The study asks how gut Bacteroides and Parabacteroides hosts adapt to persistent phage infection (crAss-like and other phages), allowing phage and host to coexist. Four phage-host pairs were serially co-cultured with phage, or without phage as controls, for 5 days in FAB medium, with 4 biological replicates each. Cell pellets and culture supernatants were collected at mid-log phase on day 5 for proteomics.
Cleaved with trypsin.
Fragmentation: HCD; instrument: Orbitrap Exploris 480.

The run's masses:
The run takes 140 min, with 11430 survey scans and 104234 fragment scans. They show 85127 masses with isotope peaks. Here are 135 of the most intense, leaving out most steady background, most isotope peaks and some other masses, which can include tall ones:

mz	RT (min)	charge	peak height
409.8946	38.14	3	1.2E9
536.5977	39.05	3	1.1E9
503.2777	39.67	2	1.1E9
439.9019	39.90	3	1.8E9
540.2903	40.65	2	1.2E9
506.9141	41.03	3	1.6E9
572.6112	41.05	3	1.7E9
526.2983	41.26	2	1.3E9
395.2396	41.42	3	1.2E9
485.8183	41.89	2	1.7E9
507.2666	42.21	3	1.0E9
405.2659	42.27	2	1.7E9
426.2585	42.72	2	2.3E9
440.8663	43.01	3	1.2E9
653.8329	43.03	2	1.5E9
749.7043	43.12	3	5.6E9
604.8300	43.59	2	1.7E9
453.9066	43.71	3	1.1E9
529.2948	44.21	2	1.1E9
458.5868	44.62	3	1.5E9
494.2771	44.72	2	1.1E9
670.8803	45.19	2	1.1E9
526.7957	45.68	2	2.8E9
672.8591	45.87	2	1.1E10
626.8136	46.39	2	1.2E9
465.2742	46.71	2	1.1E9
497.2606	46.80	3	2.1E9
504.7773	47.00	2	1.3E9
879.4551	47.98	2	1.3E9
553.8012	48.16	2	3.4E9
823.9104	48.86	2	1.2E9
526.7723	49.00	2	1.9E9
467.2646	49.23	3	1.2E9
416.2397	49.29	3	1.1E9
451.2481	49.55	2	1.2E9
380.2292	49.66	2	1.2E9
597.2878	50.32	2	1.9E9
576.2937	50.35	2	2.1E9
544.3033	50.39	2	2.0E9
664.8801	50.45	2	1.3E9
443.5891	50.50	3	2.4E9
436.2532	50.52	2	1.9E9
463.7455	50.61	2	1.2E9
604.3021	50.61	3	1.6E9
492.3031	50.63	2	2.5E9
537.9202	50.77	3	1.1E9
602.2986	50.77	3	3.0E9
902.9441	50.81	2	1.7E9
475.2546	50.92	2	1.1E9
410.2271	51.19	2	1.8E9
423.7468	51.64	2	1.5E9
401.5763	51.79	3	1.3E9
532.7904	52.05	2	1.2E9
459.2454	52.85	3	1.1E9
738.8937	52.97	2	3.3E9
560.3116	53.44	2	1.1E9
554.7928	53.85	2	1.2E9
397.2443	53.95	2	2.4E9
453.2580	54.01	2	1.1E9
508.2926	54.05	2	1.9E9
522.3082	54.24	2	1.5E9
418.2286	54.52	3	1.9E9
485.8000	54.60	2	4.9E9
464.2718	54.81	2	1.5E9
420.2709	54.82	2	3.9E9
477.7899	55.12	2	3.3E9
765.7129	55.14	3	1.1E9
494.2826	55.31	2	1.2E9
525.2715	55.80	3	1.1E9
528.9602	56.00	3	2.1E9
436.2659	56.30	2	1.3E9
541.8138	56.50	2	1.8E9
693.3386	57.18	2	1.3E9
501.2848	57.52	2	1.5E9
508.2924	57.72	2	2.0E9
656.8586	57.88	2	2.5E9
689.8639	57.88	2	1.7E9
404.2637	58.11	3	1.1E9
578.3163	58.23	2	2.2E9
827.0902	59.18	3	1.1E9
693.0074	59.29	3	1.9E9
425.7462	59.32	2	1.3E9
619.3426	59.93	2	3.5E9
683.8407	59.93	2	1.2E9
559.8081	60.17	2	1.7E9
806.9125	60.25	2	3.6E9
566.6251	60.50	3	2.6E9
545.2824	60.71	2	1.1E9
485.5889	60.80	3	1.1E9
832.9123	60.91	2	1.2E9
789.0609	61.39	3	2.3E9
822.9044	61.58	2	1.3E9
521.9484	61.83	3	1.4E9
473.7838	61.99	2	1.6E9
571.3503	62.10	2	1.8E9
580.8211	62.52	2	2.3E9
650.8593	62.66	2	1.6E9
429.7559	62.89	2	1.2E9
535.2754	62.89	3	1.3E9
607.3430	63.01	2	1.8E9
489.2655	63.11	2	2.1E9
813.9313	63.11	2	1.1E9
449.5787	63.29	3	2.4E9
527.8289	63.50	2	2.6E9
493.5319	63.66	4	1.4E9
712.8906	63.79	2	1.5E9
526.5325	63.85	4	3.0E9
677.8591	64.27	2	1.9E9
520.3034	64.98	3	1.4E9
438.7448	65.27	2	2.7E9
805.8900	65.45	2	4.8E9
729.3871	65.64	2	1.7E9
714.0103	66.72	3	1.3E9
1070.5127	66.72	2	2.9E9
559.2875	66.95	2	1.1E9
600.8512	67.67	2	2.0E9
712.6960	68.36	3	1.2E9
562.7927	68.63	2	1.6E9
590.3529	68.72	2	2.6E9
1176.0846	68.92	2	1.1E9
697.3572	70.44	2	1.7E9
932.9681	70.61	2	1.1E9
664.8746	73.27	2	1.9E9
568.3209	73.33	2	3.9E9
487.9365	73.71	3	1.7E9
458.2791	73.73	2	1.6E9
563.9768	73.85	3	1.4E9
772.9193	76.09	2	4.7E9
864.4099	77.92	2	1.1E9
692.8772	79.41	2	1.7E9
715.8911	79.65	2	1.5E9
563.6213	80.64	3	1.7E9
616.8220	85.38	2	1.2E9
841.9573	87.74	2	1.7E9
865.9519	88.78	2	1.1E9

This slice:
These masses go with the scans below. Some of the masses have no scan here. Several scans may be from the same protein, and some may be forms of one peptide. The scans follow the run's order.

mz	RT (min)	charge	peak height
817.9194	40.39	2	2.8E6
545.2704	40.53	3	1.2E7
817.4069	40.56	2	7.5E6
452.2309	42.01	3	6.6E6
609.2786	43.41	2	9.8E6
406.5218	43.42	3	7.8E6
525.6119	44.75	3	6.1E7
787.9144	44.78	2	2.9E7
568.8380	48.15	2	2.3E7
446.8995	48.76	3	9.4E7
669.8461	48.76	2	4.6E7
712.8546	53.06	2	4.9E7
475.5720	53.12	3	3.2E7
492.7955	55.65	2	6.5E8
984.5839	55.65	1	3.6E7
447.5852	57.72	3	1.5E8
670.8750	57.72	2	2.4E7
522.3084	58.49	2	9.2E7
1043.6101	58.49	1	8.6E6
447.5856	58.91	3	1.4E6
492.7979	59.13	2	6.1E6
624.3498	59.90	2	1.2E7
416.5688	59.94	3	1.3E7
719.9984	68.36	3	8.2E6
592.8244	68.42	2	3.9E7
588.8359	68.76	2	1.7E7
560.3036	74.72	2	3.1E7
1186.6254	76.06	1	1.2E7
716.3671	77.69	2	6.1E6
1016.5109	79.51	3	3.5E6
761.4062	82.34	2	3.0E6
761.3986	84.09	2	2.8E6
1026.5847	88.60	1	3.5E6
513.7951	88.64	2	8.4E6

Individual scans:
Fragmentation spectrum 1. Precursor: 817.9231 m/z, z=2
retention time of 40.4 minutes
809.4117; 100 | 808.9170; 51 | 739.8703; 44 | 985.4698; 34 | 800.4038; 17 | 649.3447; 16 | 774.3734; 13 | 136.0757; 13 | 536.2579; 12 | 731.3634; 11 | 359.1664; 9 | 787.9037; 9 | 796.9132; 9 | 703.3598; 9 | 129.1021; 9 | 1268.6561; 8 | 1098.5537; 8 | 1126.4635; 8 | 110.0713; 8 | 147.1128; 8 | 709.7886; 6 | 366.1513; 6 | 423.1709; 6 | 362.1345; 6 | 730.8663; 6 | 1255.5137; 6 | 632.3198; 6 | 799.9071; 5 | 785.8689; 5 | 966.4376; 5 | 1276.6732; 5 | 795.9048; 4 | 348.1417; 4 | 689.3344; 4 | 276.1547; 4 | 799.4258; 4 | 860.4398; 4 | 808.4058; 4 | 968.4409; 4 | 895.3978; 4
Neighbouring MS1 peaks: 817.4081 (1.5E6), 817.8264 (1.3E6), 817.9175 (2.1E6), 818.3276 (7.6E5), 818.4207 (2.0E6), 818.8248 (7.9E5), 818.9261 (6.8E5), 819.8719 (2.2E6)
Matched peaks: 110.0713 -> H immonium | 129.1021 -> y1-H2O | 147.1128 -> y1 | 348.1417 -> b3-H2O | 366.1513 -> b3 | 423.1709 -> b4 | 536.2579 -> b5 | 632.3198 -> b6-NH3 | 649.3447 -> b6 | 808.9170 -> p-H2O++ | 809.4117 -> p-NH3++ | 860.4398 -> b8
Call: NNHGLLPNPQTNTSK (likely)
Protein: a variant or close relative of Peptidylprolyl isomerase (DWZ95_22480, A0A415MVJ5, Bacteroides intestinalis), if the peptide is right

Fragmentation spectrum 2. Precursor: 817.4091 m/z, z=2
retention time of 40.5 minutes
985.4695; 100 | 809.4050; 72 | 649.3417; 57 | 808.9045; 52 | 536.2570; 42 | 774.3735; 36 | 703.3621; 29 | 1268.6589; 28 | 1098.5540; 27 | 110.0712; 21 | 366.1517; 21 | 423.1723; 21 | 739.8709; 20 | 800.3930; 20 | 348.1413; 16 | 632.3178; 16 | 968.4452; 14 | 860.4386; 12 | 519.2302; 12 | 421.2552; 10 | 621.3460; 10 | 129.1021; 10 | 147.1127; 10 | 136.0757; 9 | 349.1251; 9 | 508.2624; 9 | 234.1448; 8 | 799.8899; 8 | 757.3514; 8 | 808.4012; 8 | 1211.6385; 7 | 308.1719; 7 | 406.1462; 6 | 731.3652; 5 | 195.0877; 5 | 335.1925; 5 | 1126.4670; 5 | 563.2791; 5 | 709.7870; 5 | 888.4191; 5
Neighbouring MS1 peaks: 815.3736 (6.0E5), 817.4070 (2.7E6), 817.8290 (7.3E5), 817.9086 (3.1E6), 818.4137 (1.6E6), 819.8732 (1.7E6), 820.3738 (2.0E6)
Matched peaks: 110.0712 -> H immonium | 129.1021 -> y1-H2O | 147.1127 -> y1 | 195.0877 -> int. HG | 234.1448 -> y2 | 308.1719 -> int. HGL | 335.1925 -> y3 | 348.1413 -> b3-H2O | 349.1251 -> b3-NH3 | 366.1517 -> b3 | 406.1462 -> b4-NH3 | 421.2552 -> int. HGLL | 423.1723 -> b4 | 508.2624 -> a5 | 519.2302 -> b5-NH3 | 536.2570 -> b5 | 563.2791 -> y5 | 621.3460 -> a6 | 632.3178 -> b6-NH3 | 649.3417 -> b6 | 703.3621 -> y13++ | 757.3514 -> y7-NH3 | 774.3735 -> y7 | 808.4012 -> p-H2O++ | 860.4386 -> b8 | 888.4191 -> y8 | 968.4452 -> y9-NH3 | 985.4695 -> y9 | 1098.5540 -> y10 | 1211.6385 -> y11 | 1268.6589 -> y12
Call: NNHGLLPNPNNNTSK (confident)
Protein: Peptidylprolyl isomerase (DWZ95_22480, A0A415MVJ5, Bacteroides intestinalis)

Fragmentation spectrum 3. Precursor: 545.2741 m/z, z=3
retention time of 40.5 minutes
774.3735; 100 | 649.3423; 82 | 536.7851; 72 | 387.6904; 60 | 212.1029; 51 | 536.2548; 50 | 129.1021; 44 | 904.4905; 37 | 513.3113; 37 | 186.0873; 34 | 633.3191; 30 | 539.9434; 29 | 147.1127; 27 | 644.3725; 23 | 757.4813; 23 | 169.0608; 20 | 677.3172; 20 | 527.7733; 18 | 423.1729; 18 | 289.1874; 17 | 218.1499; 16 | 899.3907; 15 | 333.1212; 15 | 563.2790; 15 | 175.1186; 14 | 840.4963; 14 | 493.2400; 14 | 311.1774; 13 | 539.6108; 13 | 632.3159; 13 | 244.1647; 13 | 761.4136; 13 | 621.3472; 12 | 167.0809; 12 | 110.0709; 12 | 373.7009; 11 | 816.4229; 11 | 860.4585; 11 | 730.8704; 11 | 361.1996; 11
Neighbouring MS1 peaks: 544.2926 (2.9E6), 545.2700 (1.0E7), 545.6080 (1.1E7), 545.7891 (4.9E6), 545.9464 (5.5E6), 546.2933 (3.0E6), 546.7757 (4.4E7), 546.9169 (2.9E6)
The same neutral mass as scan 2, in a different charge state and at about the same time. The peaks in common include that scan's b4, b5, b6, y1, y5 and y7.
Matched peaks: 110.0709 -> H immonium | 129.1021 -> y1-H2O | 147.1127 -> y1 | 373.7009 -> b7++ | 387.6904 -> y7++ | 423.1729 -> b4 | 493.2400 -> y9++ | 536.2548 -> b5 | 563.2790 -> y5 | 621.3472 -> a6 | 632.3159 -> b6-NH3 | 649.3423 -> b6 | 677.3172 -> y6 | 774.3735 -> y7
Call: NNHGLLPNPNNNTSK (confident)
Protein: Peptidylprolyl isomerase (DWZ95_22480, A0A415MVJ5, Bacteroides intestinalis)
Probably mixed in: GQM(ox)LNQIAAK, charge 2, m/z 545.29; its peaks: 186.0873 -> b2 | 218.1499 -> y2 | 289.1874 -> y3 | 333.1212 -> b3 | 644.3725 -> y6 | 904.4905 -> y8

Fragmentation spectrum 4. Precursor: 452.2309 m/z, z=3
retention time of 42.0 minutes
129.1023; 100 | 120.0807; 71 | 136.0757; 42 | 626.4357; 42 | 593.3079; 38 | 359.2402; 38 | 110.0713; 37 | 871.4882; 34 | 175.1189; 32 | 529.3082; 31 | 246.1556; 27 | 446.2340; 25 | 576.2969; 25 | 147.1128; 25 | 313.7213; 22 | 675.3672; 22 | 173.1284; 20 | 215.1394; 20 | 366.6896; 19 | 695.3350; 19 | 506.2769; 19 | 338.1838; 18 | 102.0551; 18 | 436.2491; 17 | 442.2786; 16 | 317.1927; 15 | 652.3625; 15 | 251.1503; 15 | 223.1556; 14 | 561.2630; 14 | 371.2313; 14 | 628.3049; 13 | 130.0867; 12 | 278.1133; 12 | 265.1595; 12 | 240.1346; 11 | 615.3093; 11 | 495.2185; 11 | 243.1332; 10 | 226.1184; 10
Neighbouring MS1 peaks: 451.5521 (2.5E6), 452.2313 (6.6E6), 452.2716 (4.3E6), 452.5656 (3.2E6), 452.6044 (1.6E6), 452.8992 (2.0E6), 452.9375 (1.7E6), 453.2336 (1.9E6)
Matched peaks: 102.0551 -> E immonium | 120.0807 -> F immonium | 175.1189 -> y1 | 246.1556 -> y2 | 359.2402 -> y3 | 442.2786 -> y4-CH4SO | 506.2769 -> y4 | 529.3082 -> y5-CH4SO | 593.3079 -> y5 | 615.3093 -> b6 | 628.3049 -> y11++
Call: VNKGESFSM(ox)LAR (confident)
Protein: Peptidylprolyl isomerase (DWZ95_22480, A0A415MVJ5, Bacteroides intestinalis)
Probably mixed in: IEKLPVVDKEGK, charge 3, m/z 452.27; its peaks: 147.1128 -> y1 | 243.1332 -> b2 | 371.2313 -> b3 | 576.2969 -> y5 | 675.3672 -> y6 | 871.4882 -> y8

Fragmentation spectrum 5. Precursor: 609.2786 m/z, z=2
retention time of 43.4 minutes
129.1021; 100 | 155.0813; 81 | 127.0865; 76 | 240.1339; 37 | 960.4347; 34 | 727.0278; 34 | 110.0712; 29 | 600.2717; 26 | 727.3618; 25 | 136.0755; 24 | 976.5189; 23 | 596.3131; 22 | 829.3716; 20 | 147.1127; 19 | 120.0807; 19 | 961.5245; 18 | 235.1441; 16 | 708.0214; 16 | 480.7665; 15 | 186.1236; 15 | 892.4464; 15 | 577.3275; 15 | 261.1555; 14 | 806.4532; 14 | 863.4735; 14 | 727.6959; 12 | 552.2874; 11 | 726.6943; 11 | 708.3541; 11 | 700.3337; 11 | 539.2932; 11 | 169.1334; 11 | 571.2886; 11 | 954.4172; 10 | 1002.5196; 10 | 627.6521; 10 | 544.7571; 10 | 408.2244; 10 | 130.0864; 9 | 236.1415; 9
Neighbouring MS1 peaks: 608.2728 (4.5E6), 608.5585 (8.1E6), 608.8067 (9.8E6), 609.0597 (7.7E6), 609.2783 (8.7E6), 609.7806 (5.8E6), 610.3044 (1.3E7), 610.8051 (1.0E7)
Matched peaks: 120.0807 -> F immonium | 129.1021 -> y1-H2O | 130.0864 -> y1-NH3 | 136.0755 -> Y immonium | 147.1127 -> y1 | 240.1339 -> b2-H2O | 261.1555 -> y2 | 408.2244 -> y3 | 544.7571 -> y8++ | 571.2886 -> y4 | 600.2717 -> p-H2O++ | 700.3337 -> y5 | 829.3716 -> y6
Call: EKMEEYFNK (confident)
Protein: Peptidylprolyl isomerase (DWZ95_22480, A0A415MVJ5, Bacteroides intestinalis)

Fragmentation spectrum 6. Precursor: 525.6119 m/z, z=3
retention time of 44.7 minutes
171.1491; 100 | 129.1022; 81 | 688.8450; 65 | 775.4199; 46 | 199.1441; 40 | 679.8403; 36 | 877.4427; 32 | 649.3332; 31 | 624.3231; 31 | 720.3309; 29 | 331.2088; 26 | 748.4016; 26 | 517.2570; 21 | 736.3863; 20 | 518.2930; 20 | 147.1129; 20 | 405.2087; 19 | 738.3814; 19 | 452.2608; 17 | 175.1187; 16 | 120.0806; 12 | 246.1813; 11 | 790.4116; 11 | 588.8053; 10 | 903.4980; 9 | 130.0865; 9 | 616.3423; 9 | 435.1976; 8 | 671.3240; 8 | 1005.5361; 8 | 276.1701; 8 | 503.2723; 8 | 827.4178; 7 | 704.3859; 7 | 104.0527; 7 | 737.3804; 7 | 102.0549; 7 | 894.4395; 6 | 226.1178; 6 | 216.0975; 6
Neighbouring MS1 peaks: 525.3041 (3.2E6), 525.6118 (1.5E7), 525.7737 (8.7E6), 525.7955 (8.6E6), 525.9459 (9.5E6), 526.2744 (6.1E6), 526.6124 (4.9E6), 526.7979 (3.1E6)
Matched peaks: 102.0549 -> E immonium | 104.0527 -> M immonium | 171.1491 -> a2 | 175.1187 -> y1 | 199.1441 -> b2 | 405.2087 -> y3 | 503.2723 -> y8++ | 518.2930 -> y4 | 588.8053 -> y10++ | 624.3231 -> y11++ | 649.3332 -> y5 | 679.8403 -> y12-H2O++ | 688.8450 -> y12++ | 738.3814 -> y13++ | 748.4016 -> y6 | 827.4178 -> b8 | 877.4427 -> y7 | 1005.5361 -> y8
Call: VVEAGNKEVMITER (confident)
Protein: 3-deoxy-8-phosphooctulonate synthase (DWX27_12670, A0AAQ0LND5, Bacteroides intestinalis)
Probably mixed in: RYDLGDVGR, charge 2, m/z 525.77; its peaks: 331.2088 -> y3 | 435.1976 -> b3 | 616.3423 -> y6 | 720.3309 -> b6

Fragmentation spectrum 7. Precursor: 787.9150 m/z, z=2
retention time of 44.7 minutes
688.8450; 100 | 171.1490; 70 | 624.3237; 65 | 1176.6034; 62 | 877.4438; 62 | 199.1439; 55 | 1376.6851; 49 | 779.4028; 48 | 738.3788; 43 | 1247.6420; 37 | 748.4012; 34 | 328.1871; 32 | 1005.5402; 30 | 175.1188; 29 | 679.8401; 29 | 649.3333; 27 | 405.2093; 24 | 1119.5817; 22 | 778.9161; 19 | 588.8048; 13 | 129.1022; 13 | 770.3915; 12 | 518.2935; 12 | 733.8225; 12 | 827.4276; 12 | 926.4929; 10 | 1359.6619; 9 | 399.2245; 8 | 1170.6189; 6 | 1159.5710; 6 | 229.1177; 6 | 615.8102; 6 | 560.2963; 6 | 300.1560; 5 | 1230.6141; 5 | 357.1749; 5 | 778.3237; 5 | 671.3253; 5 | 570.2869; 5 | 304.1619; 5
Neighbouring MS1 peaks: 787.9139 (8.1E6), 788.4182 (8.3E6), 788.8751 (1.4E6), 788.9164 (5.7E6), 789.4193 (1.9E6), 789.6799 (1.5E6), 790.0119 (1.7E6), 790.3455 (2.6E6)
The same neutral mass as scan 6, at another charge and at about the same time. The peaks in common include that scan's y5, y6, y7, y8, y10++, y11++, y12++ and y13++.
Matched peaks: 171.1490 -> a2 | 175.1188 -> y1 | 199.1439 -> b2 | 229.1177 -> int. VE | 300.1560 -> int. VEA | 304.1619 -> y2 | 328.1871 -> b3 | 357.1749 -> int. VEAG | 399.2245 -> b4 | 405.2093 -> y3 | 518.2935 -> y4 | 560.2963 -> y9++ | 570.2869 -> b6 | 588.8048 -> y10++ | 615.8102 -> y11-NH3++ | 624.3237 -> y11++ | 649.3333 -> y5 | 679.8401 -> y12-H2O++ | 688.8450 -> y12++ | 738.3788 -> y13++ | 748.4012 -> y6 | 779.4028 -> p-NH3++ | 827.4276 -> b8 | 877.4438 -> y7 | 926.4929 -> b9 | 1005.5402 -> y8 | 1119.5817 -> y9 | 1159.5710 -> y10-NH3 | 1170.6189 -> b11 | 1176.6034 -> y10 | 1230.6141 -> y11-NH3 | 1247.6420 -> y11 | 1359.6619 -> y12-NH3 | 1376.6851 -> y12
Call: VVEAGNKEVMITER (confident)
Protein: 3-deoxy-8-phosphooctulonate synthase (DWX27_12670, A0AAQ0LND5, Bacteroides intestinalis)

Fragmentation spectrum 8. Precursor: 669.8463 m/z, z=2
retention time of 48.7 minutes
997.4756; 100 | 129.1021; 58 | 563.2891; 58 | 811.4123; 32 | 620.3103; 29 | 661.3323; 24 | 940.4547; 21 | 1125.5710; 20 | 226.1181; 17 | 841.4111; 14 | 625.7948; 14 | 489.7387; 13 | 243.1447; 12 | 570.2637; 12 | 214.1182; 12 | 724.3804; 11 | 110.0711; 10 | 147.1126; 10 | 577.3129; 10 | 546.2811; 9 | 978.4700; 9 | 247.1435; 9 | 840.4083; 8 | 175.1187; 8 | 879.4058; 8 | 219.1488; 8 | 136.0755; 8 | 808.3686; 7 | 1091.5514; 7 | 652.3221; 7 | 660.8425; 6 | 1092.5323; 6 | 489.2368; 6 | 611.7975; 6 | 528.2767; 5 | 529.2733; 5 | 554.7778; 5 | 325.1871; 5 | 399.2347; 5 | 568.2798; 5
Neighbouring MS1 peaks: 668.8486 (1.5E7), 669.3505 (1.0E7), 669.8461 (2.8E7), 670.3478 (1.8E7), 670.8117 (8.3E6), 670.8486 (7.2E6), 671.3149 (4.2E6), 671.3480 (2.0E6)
Relative to scan 4, this peptide measures about 15.99 Da lighter. Recurring here: scan 4's y1. Moved by the same mass, divided by the ion's charge: scan 4's y5 to 577.3129, y11++ to 620.3103.
Matched peaks: 175.1187 -> y1 | 214.1182 -> b2 | 243.1447 -> int. NK | 325.1871 -> b3-NH3 | 399.2347 -> b4 | 528.2767 -> b5 | 554.7778 -> y10-NH3++ | 563.2891 -> y10++ | 577.3129 -> y5 | 611.7975 -> y11-NH3++ | 620.3103 -> y11++ | 660.8425 -> p-H2O++ | 661.3323 -> p-NH3++ | 724.3804 -> y6 | 811.4123 -> y7 | 940.4547 -> y8 | 997.4756 -> y9 | 1125.5710 -> y10
Call: VNKGESFSMLAR (confident)
Protein: Peptidylprolyl isomerase (DWZ95_22480, A0A415MVJ5, Bacteroides intestinalis)

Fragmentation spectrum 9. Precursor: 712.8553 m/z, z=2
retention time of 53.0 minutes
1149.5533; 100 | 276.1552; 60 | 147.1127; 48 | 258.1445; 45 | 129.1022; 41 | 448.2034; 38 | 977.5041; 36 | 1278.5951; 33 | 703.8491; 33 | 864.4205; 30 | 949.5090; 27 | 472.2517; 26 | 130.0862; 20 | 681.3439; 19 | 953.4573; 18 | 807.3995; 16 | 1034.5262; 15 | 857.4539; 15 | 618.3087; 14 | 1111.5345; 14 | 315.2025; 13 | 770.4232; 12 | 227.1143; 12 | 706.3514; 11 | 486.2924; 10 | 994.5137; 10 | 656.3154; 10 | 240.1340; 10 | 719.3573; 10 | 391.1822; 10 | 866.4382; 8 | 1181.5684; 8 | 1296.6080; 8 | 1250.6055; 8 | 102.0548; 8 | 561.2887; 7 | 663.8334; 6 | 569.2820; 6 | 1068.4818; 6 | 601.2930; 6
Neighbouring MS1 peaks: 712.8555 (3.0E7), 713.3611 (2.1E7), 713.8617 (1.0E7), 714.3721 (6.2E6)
Matched peaks: 102.0548 -> E immonium | 129.1022 -> y1-H2O | 130.0862 -> y1-NH3 | 147.1127 -> y1 | 227.1143 -> b2-NH3 | 258.1445 -> y2-H2O | 276.1552 -> y2 | 391.1822 -> y3 | 448.2034 -> y4 | 472.2517 -> b4 | 561.2887 -> y5 | 618.3087 -> y6 | 703.8491 -> p-H2O++ | 706.3514 -> b6 | 719.3573 -> y7 | 807.3995 -> b7 | 864.4205 -> b8 | 949.5090 -> a9 | 953.4573 -> y9 | 977.5041 -> b9 | 1034.5262 -> b10 | 1068.4818 -> y10 | 1149.5533 -> b11 | 1181.5684 -> y11 | 1250.6055 -> a12 | 1278.5951 -> b12
Call: SRLDSFTGIGDEK (confident)
Protein: 3-deoxy-8-phosphooctulonate synthase (DWX27_12670, A0AAQ0LND5, Bacteroides intestinalis)
Probably mixed in: VGGAFHSPLMNPAK, charge 2, m/z 713.37; its peaks: 315.2025 -> y3 | 569.2820 -> b6 | 656.3154 -> b7 | 770.4232 -> y7 | 857.4539 -> y8 | 994.5137 -> y9 | 1111.5345 -> b11

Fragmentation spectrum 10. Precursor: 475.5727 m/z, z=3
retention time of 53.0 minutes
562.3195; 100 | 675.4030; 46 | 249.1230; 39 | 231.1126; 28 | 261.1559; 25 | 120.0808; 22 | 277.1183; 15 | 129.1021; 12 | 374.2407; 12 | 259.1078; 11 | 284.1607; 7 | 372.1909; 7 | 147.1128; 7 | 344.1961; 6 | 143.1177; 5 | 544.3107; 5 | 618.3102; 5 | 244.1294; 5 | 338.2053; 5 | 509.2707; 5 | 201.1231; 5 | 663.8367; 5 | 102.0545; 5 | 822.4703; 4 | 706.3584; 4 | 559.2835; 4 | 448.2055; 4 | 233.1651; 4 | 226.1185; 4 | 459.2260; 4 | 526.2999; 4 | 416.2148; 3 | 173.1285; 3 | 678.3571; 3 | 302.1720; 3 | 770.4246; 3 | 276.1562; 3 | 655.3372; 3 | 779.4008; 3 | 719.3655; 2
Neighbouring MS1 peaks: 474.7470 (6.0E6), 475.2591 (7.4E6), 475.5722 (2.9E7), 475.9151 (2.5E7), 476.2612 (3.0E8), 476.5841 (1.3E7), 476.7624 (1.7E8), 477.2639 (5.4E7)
Same neutral mass as scan 9, in a different charge state and at about the same time. Shared peaks include scan 9's b6, y1, y2, y4, y6 and y7.
Matched peaks: 102.0545 -> E immonium | 120.0808 -> F immonium | 129.1021 -> y1-H2O | 147.1128 -> y1 | 276.1562 -> y2 | 448.2055 -> y4 | 559.2835 -> b5 | 618.3102 -> y6 | 678.3571 -> a6 | 706.3584 -> b6 | 719.3655 -> y7
Call: SRLDSFTGIGDEK (probable)
Protein: 3-deoxy-8-phosphooctulonate synthase (DWX27_12670, A0AAQ0LND5, Bacteroides intestinalis)
Probably mixed in: EFISTLNK, charge 2, m/z 476.26; its peaks: 261.1559 -> y2 | 277.1183 -> b2 | 374.2407 -> y3 | 562.3195 -> y5 | 675.4030 -> y6 | 822.4703 -> y7

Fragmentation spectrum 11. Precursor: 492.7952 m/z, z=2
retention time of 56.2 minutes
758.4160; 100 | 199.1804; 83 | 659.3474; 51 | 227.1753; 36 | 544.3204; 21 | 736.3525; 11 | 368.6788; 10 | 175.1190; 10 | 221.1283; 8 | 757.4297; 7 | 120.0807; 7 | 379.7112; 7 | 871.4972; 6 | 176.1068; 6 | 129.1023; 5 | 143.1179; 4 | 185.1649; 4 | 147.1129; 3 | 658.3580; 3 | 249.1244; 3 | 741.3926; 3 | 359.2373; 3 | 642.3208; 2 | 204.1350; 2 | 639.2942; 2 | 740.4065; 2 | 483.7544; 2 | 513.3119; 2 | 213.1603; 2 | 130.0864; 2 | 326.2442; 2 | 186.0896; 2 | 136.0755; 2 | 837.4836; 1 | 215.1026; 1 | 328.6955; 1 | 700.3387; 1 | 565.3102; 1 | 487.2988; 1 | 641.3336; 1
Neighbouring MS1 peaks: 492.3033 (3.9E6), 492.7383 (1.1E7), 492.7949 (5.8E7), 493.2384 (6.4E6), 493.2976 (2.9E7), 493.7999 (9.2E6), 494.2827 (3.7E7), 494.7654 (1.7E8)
Matched peaks: 129.1023 -> y1-H2O | 130.0864 -> y1-NH3 | 147.1129 -> y1 | 185.1649 -> int. LV-CO | 199.1804 -> a2 | 204.1350 -> y2 | 213.1603 -> int. LV | 215.1026 -> int. VD | 227.1753 -> b2 | 326.2442 -> b3 | 379.7112 -> y7++ | 544.3204 -> y5 | 641.3336 -> y6-H2O | 642.3208 -> y6-NH3 | 659.3474 -> y6 | 740.4065 -> y7-H2O | 741.3926 -> y7-NH3 | 758.4160 -> y7 | 871.4972 -> y8
Call: ILVDRPSGK (probable)
Protein: Pectin lyase fold/virulence factor (BT_0979, Q8A938, Bacteroides thetaiotaomicron)

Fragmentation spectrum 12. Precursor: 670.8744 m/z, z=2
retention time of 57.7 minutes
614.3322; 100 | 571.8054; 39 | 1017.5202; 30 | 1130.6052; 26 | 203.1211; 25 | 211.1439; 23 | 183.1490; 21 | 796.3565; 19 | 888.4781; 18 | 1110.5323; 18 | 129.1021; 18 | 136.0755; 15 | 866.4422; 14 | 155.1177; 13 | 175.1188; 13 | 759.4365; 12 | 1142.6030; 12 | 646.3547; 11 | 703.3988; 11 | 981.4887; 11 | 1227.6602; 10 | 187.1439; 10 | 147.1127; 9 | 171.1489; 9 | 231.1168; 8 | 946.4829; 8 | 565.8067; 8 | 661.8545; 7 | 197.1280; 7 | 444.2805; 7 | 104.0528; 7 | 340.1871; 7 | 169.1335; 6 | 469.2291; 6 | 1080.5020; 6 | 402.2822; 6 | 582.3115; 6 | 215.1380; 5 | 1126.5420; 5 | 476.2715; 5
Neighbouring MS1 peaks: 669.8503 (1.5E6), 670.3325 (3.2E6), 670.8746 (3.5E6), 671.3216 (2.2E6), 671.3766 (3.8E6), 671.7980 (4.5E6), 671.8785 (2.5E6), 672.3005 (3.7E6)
Matched peaks: 175.1188 -> y1 | 183.1490 -> a2 | 211.1439 -> b2 | 340.1871 -> int. PLE | 402.2822 -> y3 | 469.2291 -> int. PLEE | 565.8067 -> y9++ | 582.3115 -> b5 | 614.3322 -> y10++ | 646.3547 -> y5 | 759.4365 -> y6 | 888.4781 -> y7 | 1017.5202 -> y8 | 1130.6052 -> y9 | 1227.6602 -> y10
Call: IPLEEIEDVKR (confident)
Protein: Peptidylprolyl isomerase (DWZ95_22480, A0A415MVJ5, Bacteroides intestinalis)
Probably mixed in: VMEDYGAVTEVK, charge 2, m/z 670.82; its peaks: 147.1127 -> y1 | 231.1168 -> b2 | 476.2715 -> y4 | 703.3988 -> y7 | 981.4887 -> y9 | 1110.5323 -> y10

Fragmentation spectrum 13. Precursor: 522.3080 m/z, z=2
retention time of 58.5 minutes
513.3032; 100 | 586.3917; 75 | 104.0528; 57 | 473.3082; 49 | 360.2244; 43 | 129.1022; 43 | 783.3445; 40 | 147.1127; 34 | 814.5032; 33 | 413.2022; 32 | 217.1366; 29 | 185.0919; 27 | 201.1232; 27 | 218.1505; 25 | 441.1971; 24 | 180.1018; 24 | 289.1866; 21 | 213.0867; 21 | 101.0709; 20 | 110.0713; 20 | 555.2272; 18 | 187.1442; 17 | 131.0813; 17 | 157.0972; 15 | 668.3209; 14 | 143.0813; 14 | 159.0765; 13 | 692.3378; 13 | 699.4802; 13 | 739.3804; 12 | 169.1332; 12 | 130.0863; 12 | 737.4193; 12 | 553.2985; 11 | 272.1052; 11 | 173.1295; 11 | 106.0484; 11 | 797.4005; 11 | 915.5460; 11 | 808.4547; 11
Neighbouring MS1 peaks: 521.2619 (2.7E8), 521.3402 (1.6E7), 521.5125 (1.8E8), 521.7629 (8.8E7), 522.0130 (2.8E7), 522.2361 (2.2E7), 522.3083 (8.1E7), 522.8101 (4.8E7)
Matched peaks: 101.0709 -> a1 | 129.1022 -> y1-H2O | 130.0863 -> y1-NH3 | 143.0813 -> int. AA | 147.1127 -> y1 | 201.1232 -> y2-NH3 | 213.0867 -> b2-NH3 | 218.1505 -> y2 | 289.1866 -> y3 | 360.2244 -> y4 | 441.1971 -> b4-NH3 | 473.3082 -> y5 | 513.3032 -> p-H2O++ | 553.2985 -> b5-H2O | 586.3917 -> y6 | 699.4802 -> y7 | 737.4193 -> b7-H2O | 808.4547 -> b8-H2O | 814.5032 -> y8 | 915.5460 -> y9
Call: QTDILIAAAK (confident)
Protein: 3-deoxy-8-phosphooctulonate synthase (DWX27_12670, A0AAQ0LND5, Bacteroides intestinalis)

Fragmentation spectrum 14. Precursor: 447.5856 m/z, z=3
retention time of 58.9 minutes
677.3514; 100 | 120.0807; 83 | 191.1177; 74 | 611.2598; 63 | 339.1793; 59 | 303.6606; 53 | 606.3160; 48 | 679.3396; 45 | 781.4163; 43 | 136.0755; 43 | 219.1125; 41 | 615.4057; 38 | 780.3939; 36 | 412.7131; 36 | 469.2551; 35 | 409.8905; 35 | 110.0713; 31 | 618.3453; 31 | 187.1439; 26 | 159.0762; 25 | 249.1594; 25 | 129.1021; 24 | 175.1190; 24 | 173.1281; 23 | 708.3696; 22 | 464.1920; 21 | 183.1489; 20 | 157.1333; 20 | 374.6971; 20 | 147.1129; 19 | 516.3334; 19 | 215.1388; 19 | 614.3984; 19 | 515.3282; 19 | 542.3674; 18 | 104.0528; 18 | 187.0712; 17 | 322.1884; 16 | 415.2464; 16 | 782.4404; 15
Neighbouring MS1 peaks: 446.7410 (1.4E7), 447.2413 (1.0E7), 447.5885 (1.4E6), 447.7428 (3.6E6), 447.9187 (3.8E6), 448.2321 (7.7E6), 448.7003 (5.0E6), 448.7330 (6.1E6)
Matched peaks: 175.1190 -> y1 | 183.1489 -> a2 | 409.8905 -> y10+++
Call: IPLEEIEDVKR (possible)
Protein: Peptidylprolyl isomerase (DWZ95_22480, A0A415MVJ5, Bacteroides intestinalis), if the peptide is right

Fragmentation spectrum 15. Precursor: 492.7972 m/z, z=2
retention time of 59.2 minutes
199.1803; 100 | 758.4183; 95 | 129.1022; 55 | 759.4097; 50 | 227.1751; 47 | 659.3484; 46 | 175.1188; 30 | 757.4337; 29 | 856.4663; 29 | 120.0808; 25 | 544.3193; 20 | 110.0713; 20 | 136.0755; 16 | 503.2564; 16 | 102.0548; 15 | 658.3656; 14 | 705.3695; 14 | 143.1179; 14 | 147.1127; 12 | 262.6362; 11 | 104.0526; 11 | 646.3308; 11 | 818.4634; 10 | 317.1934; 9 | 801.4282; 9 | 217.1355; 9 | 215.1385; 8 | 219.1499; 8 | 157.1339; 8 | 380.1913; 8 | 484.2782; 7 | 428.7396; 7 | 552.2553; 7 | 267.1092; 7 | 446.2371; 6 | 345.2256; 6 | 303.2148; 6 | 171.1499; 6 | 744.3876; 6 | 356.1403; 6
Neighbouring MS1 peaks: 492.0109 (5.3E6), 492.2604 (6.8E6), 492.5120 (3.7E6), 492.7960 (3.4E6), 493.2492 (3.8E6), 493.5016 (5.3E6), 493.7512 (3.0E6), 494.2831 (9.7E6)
The same precursor as scan 11, but 3 min later. Recurring here: that scan's b2, y1, y5, y6 and y7.
Matched peaks: 129.1022 -> y1-H2O | 147.1127 -> y1 | 199.1803 -> a2 | 227.1751 -> b2 | 484.2782 -> p-NH3++ | 544.3193 -> y5 | 659.3484 -> y6 | 758.4183 -> y7
Call: ILVDRPSGK (likely)
Protein: Pectin lyase fold/virulence factor (BT_0979, Q8A938, Bacteroides thetaiotaomicron), if the peptide is right
Probably mixed in: AM(ox)HPVLEELKGQIGEAAR, charge 4, m/z 492.01; its peaks: 175.1188 -> y1 | 317.1934 -> y3 | 356.1403 -> b3 | 446.2371 -> y4 | 503.2564 -> y5 | 552.2553 -> b5

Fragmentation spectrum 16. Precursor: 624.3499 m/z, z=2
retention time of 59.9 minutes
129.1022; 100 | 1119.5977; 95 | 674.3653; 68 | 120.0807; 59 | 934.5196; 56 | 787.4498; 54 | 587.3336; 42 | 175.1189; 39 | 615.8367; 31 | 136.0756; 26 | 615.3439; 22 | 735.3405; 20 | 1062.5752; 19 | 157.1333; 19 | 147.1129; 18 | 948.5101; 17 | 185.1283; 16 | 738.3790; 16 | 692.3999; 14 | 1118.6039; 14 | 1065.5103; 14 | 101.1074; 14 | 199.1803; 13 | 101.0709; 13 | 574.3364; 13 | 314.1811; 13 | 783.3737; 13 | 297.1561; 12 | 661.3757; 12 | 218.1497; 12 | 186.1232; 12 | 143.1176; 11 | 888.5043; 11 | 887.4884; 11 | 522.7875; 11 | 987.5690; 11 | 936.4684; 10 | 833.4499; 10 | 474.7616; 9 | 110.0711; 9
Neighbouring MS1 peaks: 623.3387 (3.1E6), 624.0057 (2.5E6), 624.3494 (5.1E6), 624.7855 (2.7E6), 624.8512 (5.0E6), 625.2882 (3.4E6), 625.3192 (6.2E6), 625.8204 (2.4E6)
Matched peaks: 101.0709 -> Q immonium | 101.1074 -> a1 | 120.0807 -> F immonium | 157.1333 -> int. LA-CO | 175.1189 -> y1 | 185.1283 -> int. LA | 186.1232 -> b2 | 297.1561 -> b3-NH3 | 314.1811 -> b3 | 522.7875 -> y9-H2O++ | 574.3364 -> b5 | 587.3336 -> y5 | 615.3439 -> p-H2O++ | 615.8367 -> p-NH3++ | 674.3653 -> y6 | 787.4498 -> y7 | 934.5196 -> y8 | 1062.5752 -> y9 | 1119.5977 -> y10
Call: KGQFLSPLAMR (confident)
Protein: 3-deoxy-8-phosphooctulonate synthase (DWX27_12670, A0AAQ0LND5, Bacteroides intestinalis)

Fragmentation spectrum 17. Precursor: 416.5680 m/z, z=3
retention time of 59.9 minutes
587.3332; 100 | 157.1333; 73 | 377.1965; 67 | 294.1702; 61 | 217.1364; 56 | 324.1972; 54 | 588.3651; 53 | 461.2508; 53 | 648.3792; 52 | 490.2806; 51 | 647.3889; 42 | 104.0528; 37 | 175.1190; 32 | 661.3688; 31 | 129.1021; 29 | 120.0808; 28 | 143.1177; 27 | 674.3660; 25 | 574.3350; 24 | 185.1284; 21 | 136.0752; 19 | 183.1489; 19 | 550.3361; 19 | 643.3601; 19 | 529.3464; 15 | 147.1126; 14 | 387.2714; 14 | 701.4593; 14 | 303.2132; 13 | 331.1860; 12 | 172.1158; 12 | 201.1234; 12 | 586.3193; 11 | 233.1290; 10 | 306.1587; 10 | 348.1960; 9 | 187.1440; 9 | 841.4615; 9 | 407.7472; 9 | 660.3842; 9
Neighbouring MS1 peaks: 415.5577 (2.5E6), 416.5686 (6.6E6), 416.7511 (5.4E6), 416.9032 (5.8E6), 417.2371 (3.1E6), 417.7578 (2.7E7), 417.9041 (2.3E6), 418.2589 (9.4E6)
The same neutral mass as scan 16, at another charge and at about the same time. Recurring here: scan 16's b5, y1, y5 and y6.
Matched peaks: 104.0528 -> M immonium | 120.0808 -> F immonium | 157.1333 -> int. LA-CO | 175.1190 -> y1 | 185.1284 -> int. LA | 201.1234 -> int. LS | 294.1702 -> y5++ | 306.1587 -> y2 | 331.1860 -> b6++ | 377.1965 -> y3 | 461.2508 -> b4 | 490.2806 -> y4 | 574.3350 -> b5 | 587.3332 -> y5 | 643.3601 -> b6-H2O | 661.3688 -> b6 | 674.3660 -> y6
Call: KGQFLSPLAMR (confident)
Protein: 3-deoxy-8-phosphooctulonate synthase (DWX27_12670, A0AAQ0LND5, Bacteroides intestinalis)

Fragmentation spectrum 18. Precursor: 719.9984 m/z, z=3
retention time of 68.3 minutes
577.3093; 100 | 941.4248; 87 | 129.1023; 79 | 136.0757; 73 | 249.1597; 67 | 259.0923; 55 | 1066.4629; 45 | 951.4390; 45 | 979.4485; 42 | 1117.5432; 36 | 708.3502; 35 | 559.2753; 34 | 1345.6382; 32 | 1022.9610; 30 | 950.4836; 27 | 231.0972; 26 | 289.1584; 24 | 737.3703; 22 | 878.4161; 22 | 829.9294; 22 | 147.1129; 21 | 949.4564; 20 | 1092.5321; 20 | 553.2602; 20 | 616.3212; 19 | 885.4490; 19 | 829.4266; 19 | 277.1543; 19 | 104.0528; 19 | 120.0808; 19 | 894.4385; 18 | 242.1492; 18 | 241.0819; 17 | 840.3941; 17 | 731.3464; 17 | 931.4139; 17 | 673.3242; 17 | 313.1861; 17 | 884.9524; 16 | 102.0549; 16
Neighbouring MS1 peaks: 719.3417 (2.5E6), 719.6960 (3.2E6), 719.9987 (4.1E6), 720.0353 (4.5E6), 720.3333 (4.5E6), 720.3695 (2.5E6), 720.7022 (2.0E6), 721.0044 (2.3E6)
Matched peaks: 102.0549 -> E immonium | 104.0528 -> M immonium | 120.0808 -> F immonium | 136.0757 -> Y immonium | 249.1597 -> a2 | 277.1543 -> b2 | 289.1584 -> y5++ | 577.3093 -> y5 | 708.3502 -> y6 | 840.3941 -> y16++ | 941.4248 -> y18++ | 951.4390 -> y9 | 979.4485 -> b9 | 1022.9610 -> y19++ | 1066.4629 -> y10 | 1092.5321 -> b10
Call: LYSDDRGTAIN(deam)GGEMPFTGR (probable)
Protein: Peptidylprolyl isomerase (DWZ95_22480, A0A415MVJ5, Bacteroides intestinalis)

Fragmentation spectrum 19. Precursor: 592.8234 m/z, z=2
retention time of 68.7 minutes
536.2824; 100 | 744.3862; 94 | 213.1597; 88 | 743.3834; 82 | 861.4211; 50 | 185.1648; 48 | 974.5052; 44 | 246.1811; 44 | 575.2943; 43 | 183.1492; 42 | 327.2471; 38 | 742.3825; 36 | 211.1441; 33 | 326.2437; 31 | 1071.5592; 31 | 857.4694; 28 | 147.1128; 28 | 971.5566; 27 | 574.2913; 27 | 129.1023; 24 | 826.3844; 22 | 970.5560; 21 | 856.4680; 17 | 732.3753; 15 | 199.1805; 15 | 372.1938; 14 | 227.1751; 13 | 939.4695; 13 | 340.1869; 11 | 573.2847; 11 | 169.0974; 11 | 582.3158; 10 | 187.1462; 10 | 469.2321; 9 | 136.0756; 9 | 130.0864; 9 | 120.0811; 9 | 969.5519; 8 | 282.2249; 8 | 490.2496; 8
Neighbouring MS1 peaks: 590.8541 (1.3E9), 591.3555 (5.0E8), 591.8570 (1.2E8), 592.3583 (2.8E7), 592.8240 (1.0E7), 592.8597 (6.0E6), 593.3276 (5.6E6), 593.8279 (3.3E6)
Compared with scan 12, this peptide measures about 156.10 Da lighter. Shared peaks include scan 12's b2 and b5. Shifted by that mass: scan 12's y3 to 246.1811 (y2 here), y5 to 490.2496 (y4 here), y7 to 732.3753 (y6 here), y8 to 861.4211 (y7 here), y9 to 974.5052 (y8 here).
Matched peaks: 129.1023 -> y1-H2O | 130.0864 -> y1-NH3 | 147.1128 -> y1 | 183.1492 -> a2 | 211.1441 -> b2 | 246.1811 -> y2 | 340.1869 -> int. PLE | 469.2321 -> int. PLEE | 490.2496 -> y4 | 536.2824 -> y9++ | 582.3158 -> b5 | 732.3753 -> y6 | 861.4211 -> y7 | 939.4695 -> b8 | 974.5052 -> y8 | 1071.5592 -> y9
Call: IPLEEIEDVK (confident)
Protein: Peptidylprolyl isomerase (DWZ95_22480, A0A415MVJ5, Bacteroides intestinalis)

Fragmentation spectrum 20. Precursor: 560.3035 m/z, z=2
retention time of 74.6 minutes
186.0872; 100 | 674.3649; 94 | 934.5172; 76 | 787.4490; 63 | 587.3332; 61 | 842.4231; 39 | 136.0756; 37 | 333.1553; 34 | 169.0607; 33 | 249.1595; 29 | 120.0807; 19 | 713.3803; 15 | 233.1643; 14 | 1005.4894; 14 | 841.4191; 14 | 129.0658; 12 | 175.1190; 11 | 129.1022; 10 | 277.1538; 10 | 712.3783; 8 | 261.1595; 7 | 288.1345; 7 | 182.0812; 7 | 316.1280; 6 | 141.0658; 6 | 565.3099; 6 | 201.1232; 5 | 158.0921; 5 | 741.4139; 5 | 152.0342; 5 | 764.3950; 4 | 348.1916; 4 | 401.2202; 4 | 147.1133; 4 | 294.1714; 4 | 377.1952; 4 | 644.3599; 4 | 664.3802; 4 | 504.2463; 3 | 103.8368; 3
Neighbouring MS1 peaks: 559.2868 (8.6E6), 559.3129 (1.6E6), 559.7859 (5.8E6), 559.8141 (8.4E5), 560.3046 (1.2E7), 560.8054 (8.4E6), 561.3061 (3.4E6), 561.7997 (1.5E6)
Relative to scan 17, this peptide measures about 128.09 Da lighter. Shared peaks include that scan's y1, y3, y5, y5++ and y6. Shifted by that mass: that scan's b4 to 333.1553 (b3 here).
Matched peaks: 120.0807 -> F immonium | 158.0921 -> a2 | 169.0607 -> b2-NH3 | 175.1190 -> y1 | 186.0872 -> b2 | 201.1232 -> int. LS | 233.1643 -> int. FL-CO | 261.1595 -> int. FL | 294.1714 -> y5++ | 316.1280 -> b3-NH3 | 333.1553 -> b3 | 348.1916 -> int. FLS | 377.1952 -> y3 | 587.3332 -> y5 | 674.3649 -> y6 | 787.4490 -> y7 | 934.5172 -> y8
Call: GQFLSPLAMR (confident)
Protein: 3-deoxy-8-phosphooctulonate synthase (DWX27_12670, A0AAQ0LND5, Bacteroides intestinalis)

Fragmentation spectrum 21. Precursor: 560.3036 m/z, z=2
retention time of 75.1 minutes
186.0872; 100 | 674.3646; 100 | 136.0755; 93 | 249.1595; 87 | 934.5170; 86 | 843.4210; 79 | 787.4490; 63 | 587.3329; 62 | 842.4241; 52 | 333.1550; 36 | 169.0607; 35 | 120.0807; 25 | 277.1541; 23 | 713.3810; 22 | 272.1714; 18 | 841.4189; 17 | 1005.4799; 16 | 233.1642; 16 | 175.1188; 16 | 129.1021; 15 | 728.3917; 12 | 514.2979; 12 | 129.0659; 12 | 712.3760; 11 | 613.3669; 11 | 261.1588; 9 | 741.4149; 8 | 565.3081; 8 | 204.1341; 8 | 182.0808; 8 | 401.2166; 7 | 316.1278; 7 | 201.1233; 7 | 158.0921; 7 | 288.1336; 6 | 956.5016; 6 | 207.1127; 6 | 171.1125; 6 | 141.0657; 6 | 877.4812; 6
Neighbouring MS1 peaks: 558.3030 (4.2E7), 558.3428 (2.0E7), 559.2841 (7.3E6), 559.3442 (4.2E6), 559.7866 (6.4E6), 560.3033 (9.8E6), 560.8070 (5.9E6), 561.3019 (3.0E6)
The same precursor as scan 20 and at about the same time. Shared peaks include that scan's b2, b3, y1, y5, y6, y7 and y8.
Matched peaks: 120.0807 -> F immonium | 158.0921 -> a2 | 169.0607 -> b2-NH3 | 175.1188 -> y1 | 186.0872 -> b2 | 201.1233 -> int. LS | 233.1642 -> int. FL-CO | 261.1588 -> int. FL | 316.1278 -> b3-NH3 | 333.1550 -> b3 | 587.3329 -> y5 | 674.3646 -> y6 | 787.4490 -> y7 | 934.5170 -> y8
Call: GQFLSPLAMR (confident)
Protein: 3-deoxy-8-phosphooctulonate synthase (DWX27_12670, A0AAQ0LND5, Bacteroides intestinalis)

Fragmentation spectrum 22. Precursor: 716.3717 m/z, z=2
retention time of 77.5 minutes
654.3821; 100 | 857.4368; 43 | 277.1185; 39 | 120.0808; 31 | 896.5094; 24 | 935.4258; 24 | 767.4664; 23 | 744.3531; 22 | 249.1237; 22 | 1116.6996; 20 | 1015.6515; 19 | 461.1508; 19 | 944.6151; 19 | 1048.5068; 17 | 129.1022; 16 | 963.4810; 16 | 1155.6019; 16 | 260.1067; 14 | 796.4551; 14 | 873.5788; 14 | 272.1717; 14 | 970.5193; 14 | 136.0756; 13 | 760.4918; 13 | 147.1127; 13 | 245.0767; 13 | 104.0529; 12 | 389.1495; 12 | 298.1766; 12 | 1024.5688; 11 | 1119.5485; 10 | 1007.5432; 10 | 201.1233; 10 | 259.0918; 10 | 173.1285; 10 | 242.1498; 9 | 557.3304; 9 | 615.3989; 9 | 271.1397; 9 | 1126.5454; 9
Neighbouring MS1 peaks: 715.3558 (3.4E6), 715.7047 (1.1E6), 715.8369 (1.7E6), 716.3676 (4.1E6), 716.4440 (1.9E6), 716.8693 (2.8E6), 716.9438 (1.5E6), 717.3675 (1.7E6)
Matched peaks: 104.0529 -> M immonium | 120.0808 -> F immonium | 129.1022 -> y1-H2O | 147.1127 -> y1 | 201.1233 -> y2-NH3 | 249.1237 -> a2 | 260.1067 -> int. MQ | 277.1185 -> b2 | 389.1495 -> int. EMQ | 557.3304 -> y5 | 654.3821 -> y6 | 767.4664 -> y7 | 896.5094 -> y8 | 1007.5432 -> y9-NH3 | 1024.5688 -> y9 | 1155.6019 -> y10
Call: FEMQELPPEIAK (probable)
Protein: Peptidylprolyl isomerase (DWZ95_22480, A0A415MVJ5, Bacteroides intestinalis)

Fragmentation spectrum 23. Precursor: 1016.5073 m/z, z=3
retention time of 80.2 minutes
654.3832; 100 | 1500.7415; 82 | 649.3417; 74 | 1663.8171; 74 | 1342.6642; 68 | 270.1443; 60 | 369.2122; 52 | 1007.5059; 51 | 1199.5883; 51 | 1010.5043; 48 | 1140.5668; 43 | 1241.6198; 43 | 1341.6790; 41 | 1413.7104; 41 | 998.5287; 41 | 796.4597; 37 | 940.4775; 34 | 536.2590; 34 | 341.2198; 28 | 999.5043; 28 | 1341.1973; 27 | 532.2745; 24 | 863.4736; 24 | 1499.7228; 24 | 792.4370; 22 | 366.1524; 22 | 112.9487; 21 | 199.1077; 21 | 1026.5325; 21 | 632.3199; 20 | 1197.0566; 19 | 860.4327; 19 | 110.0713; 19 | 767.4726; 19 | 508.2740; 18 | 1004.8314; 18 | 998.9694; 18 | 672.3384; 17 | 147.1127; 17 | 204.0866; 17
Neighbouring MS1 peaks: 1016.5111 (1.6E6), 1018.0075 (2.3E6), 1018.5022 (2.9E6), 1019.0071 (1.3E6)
Matched peaks: 110.0713 -> H immonium | 147.1127 -> y1 | 366.1524 -> b3 | 508.2740 -> int. PPEIA | 536.2590 -> b5 | 632.3199 -> b6-NH3 | 649.3417 -> b6 | 654.3832 -> y6 | 767.4726 -> y7 | 860.4327 -> b8 | 1010.5043 -> p-NH3+++ | 1197.0566 -> b21++ | 1199.5883 -> y21++ | 1341.1973 -> y24++ | 1413.7104 -> y12-H2O
Call: NNHGLLPNPNNNTSKFEMQELPPEIAK picked at isotope +1 (probable)

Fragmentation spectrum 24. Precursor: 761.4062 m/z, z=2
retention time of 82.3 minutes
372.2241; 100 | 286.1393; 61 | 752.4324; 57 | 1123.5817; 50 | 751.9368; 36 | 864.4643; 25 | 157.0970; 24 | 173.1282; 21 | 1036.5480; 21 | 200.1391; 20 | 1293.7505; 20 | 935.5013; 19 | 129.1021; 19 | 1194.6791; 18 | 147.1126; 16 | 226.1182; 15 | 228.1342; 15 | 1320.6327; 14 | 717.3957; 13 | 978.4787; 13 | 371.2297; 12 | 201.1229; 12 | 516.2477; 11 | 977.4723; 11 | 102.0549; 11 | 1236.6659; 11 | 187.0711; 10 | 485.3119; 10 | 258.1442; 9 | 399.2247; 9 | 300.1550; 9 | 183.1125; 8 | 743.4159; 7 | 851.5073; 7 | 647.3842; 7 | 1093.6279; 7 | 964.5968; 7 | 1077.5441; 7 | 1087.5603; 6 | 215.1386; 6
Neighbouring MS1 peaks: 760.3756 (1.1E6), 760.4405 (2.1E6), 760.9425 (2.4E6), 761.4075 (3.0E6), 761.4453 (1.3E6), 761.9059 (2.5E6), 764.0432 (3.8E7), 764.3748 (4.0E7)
Matched peaks: 102.0549 -> E immonium | 129.1021 -> a2 | 147.1126 -> y1 | 157.0970 -> b2 | 173.1282 -> int. IS-CO | 183.1125 -> int. IS-H2O | 187.0711 -> int. GE | 201.1229 -> int. IS | 226.1182 -> int. PQ | 258.1442 -> a3 | 286.1393 -> b3 | 300.1550 -> int. GEI | 371.2297 -> a4 | 372.2241 -> y3 | 399.2247 -> b4 | 485.3119 -> y4 | 717.3957 -> y6 | 864.4643 -> y7 | 935.5013 -> y8 | 1036.5480 -> y9 | 1123.5817 -> y10 | 1236.6659 -> y11
Call: VGEISTAFTMIPQK (confident)
Protein: Peptidylprolyl isomerase (DWZ95_22480, A0A415MVJ5, Bacteroides intestinalis)

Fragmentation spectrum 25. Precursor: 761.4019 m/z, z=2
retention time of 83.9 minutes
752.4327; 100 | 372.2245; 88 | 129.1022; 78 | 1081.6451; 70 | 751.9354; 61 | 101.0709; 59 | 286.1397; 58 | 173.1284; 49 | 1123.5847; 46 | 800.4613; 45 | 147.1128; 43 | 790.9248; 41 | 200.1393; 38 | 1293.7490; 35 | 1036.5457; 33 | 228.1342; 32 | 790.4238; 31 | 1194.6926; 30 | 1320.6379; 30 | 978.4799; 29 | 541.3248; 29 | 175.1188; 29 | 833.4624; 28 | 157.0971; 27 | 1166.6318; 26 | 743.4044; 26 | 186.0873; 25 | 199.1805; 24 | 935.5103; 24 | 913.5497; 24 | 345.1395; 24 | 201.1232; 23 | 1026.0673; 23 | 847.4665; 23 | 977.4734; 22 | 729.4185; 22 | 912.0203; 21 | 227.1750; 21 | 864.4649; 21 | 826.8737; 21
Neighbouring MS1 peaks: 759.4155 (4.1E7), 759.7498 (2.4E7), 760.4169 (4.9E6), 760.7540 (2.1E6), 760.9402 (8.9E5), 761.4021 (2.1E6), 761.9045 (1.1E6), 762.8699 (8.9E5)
Same precursor as scan 24, but 2 min later. Recurring here: that scan's b2, b3, y1, y3, y7, y8, y9 and y10.
Matched peaks: 101.0709 -> Q immonium | 129.1022 -> a2 | 147.1128 -> y1 | 157.0971 -> b2 | 286.1397 -> b3 | 372.2245 -> y3 | 864.4649 -> y7 | 935.5103 -> y8 | 1036.5457 -> y9 | 1123.5847 -> y10
Call: VGEISTAFTMIPQK (confident)
Protein: Peptidylprolyl isomerase (DWZ95_22480, A0A415MVJ5, Bacteroides intestinalis)

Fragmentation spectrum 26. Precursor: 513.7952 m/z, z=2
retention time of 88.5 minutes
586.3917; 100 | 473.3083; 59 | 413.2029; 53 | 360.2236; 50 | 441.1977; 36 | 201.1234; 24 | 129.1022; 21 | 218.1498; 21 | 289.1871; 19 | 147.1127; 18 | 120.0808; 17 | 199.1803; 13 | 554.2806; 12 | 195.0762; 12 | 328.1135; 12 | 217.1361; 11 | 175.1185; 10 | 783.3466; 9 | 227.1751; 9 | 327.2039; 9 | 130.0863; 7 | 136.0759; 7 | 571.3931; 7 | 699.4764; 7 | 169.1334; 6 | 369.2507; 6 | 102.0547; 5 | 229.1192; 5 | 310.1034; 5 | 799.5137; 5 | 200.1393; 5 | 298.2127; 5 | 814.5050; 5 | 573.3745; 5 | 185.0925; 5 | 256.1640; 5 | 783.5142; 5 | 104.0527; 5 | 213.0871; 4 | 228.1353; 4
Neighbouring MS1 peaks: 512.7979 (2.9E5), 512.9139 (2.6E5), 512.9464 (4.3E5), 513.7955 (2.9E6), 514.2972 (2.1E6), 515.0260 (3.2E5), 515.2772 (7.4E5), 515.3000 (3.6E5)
Compared with scan 13, this peptide measures about 17.03 Da lighter. The peaks in common include that scan's y1, y2, y3, y4, y5, y6, y7 and y8.
Matched peaks: 129.1022 -> y1-H2O | 130.0863 -> y1-NH3 | 147.1127 -> y1 | 185.0925 -> a2 | 195.0762 -> b2-H2O | 199.1803 -> int. IL-CO | 200.1393 -> y2-H2O | 201.1234 -> y2-NH3 | 213.0871 -> b2 | 218.1498 -> y2 | 227.1751 -> int. IL | 229.1192 -> int. DI | 256.1640 -> int. IAA | 289.1871 -> y3 | 298.2127 -> int. LIA | 310.1034 -> b3-H2O | 327.2039 -> int. IAAA | 328.1135 -> b3 | 360.2236 -> y4 | 369.2507 -> int. LIAA | 413.2029 -> a4 | 441.1977 -> b4 | 473.3083 -> y5 | 554.2806 -> b5 | 586.3917 -> y6 | 699.4764 -> y7 | 814.5050 -> y8
Call: (pyro)-QTDILIAAAK (confident)
Protein: 3-deoxy-8-phosphooctulonate synthase (DWX27_12670, A0AAQ0LND5, Bacteroides intestinalis)

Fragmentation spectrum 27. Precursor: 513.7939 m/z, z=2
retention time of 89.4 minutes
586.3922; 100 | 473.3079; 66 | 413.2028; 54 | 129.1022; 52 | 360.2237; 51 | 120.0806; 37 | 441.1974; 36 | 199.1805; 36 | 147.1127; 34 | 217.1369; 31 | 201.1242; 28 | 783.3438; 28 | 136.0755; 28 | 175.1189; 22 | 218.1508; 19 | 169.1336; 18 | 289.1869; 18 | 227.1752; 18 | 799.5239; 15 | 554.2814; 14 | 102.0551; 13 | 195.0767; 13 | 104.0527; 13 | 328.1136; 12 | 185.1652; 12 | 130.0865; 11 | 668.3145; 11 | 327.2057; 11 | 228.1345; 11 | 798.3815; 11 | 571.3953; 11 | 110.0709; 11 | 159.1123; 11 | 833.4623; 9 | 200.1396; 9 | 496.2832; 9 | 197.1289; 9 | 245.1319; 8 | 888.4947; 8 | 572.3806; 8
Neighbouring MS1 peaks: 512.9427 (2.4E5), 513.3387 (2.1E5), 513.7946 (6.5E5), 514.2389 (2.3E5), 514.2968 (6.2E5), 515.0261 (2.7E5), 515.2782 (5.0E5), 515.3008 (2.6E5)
Same precursor as scan 26. Shared peaks include scan 26's b4, b5, y1, y2, y3, y4, y5 and y6.
Matched peaks: 129.1022 -> y1-H2O | 130.0865 -> y1-NH3 | 147.1127 -> y1 | 195.0767 -> b2-H2O | 199.1805 -> int. IL-CO | 200.1396 -> y2-H2O | 201.1242 -> y2-NH3 | 218.1508 -> y2 | 227.1752 -> int. IL | 289.1869 -> y3 | 328.1136 -> b3 | 360.2237 -> y4 | 413.2028 -> a4 | 441.1974 -> b4 | 473.3079 -> y5 | 554.2814 -> b5 | 586.3922 -> y6
Call: (pyro)-QTDILIAAAK (confident)
Protein: 3-deoxy-8-phosphooctulonate synthase (DWX27_12670, A0AAQ0LND5, Bacteroides intestinalis)

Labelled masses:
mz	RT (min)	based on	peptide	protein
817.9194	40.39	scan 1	NNHGLLPNPQTNTSK (uncertain)	a variant or close relative of Peptidylprolyl isomerase (A0A415MVJ5), if the peptide is right
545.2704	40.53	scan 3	NNHGLLPNPNNNTSK	Peptidylprolyl isomerase (A0A415MVJ5)
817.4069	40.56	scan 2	NNHGLLPNPNNNTSK	Peptidylprolyl isomerase (A0A415MVJ5)
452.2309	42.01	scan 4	VNKGESFSM(ox)LAR	Peptidylprolyl isomerase (A0A415MVJ5)
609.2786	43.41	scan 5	EKMEEYFNK	Peptidylprolyl isomerase (A0A415MVJ5)
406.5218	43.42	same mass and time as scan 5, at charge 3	EKMEEYFNK	Peptidylprolyl isomerase (A0A415MVJ5)
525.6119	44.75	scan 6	VVEAGNKEVMITER	3-deoxy-8-phosphooctulonate synthase (A0AAQ0LND5)
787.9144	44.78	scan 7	VVEAGNKEVMITER	3-deoxy-8-phosphooctulonate synthase (A0AAQ0LND5)
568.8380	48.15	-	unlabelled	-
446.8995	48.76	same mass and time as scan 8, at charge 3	VNKGESFSMLAR	Peptidylprolyl isomerase (A0A415MVJ5)
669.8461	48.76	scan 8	VNKGESFSMLAR	Peptidylprolyl isomerase (A0A415MVJ5)
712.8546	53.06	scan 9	SRLDSFTGIGDEK	3-deoxy-8-phosphooctulonate synthase (A0AAQ0LND5)
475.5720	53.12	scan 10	SRLDSFTGIGDEK	3-deoxy-8-phosphooctulonate synthase (A0AAQ0LND5)
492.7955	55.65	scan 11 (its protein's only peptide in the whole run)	ILVDRPSGK	Pectin lyase fold/virulence factor (Q8A938) (rests on one peptide)
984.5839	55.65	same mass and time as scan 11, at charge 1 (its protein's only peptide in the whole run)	ILVDRPSGK	Pectin lyase fold/virulence factor (Q8A938) (rests on one peptide)
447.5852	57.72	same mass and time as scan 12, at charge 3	IPLEEIEDVKR	Peptidylprolyl isomerase (A0A415MVJ5)
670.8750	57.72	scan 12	IPLEEIEDVKR	Peptidylprolyl isomerase (A0A415MVJ5)
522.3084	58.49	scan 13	QTDILIAAAK	3-deoxy-8-phosphooctulonate synthase (A0AAQ0LND5)
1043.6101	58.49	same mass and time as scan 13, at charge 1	QTDILIAAAK	3-deoxy-8-phosphooctulonate synthase (A0AAQ0LND5)
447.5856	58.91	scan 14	IPLEEIEDVKR (uncertain)	Peptidylprolyl isomerase (A0A415MVJ5), if the peptide is right
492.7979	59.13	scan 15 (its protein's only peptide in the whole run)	ILVDRPSGK (uncertain)	Pectin lyase fold/virulence factor (Q8A938), if the peptide is right (rests on one peptide)
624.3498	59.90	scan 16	KGQFLSPLAMR	3-deoxy-8-phosphooctulonate synthase (A0AAQ0LND5)
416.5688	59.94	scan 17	KGQFLSPLAMR	3-deoxy-8-phosphooctulonate synthase (A0AAQ0LND5)
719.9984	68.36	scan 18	LYSDDRGTAIN(deam)GGEMPFTGR	Peptidylprolyl isomerase (A0A415MVJ5)
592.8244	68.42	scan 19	IPLEEIEDVK	Peptidylprolyl isomerase (A0A415MVJ5)
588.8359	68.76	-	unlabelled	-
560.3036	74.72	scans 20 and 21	GQFLSPLAMR	3-deoxy-8-phosphooctulonate synthase (A0AAQ0LND5)
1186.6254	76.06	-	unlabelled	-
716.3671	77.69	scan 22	FEMQELPPEIAK	Peptidylprolyl isomerase (A0A415MVJ5)
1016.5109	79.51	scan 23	NNHGLLPNPNNNTSKFEMQELPPEIAK picked at isotope +1	-
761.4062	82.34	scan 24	VGEISTAFTMIPQK	Peptidylprolyl isomerase (A0A415MVJ5)
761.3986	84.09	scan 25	VGEISTAFTMIPQK	Peptidylprolyl isomerase (A0A415MVJ5)
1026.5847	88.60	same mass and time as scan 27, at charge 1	(pyro)-QTDILIAAAK	3-deoxy-8-phosphooctulonate synthase (A0AAQ0LND5)
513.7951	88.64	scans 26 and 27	(pyro)-QTDILIAAAK	3-deoxy-8-phosphooctulonate synthase (A0AAQ0LND5)

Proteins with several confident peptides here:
- Scans 2, 3, 4, 5, 8, 12, 18, 19, 22, 24 and 25: 8 peptides of Peptidylprolyl isomerase (DWZ95_22480, A0A415MVJ5, Bacteroides intestinalis). These scans cover residues 114-122, 189-199, 208-239, 334-360 and 367-380 of its 454 residues. Scans 1 and 14 may belong here too.
- Scans 6, 7, 9, 10, 13, 16, 17, 20, 21, 26 and 27: 5 peptides of 3-deoxy-8-phosphooctulonate synthase (DWX27_12670, A0AAQ0LND5, Bacteroides intestinalis). These scans cover residues 57-69, 114-123, 132-142 and 148-161 of its 267 residues.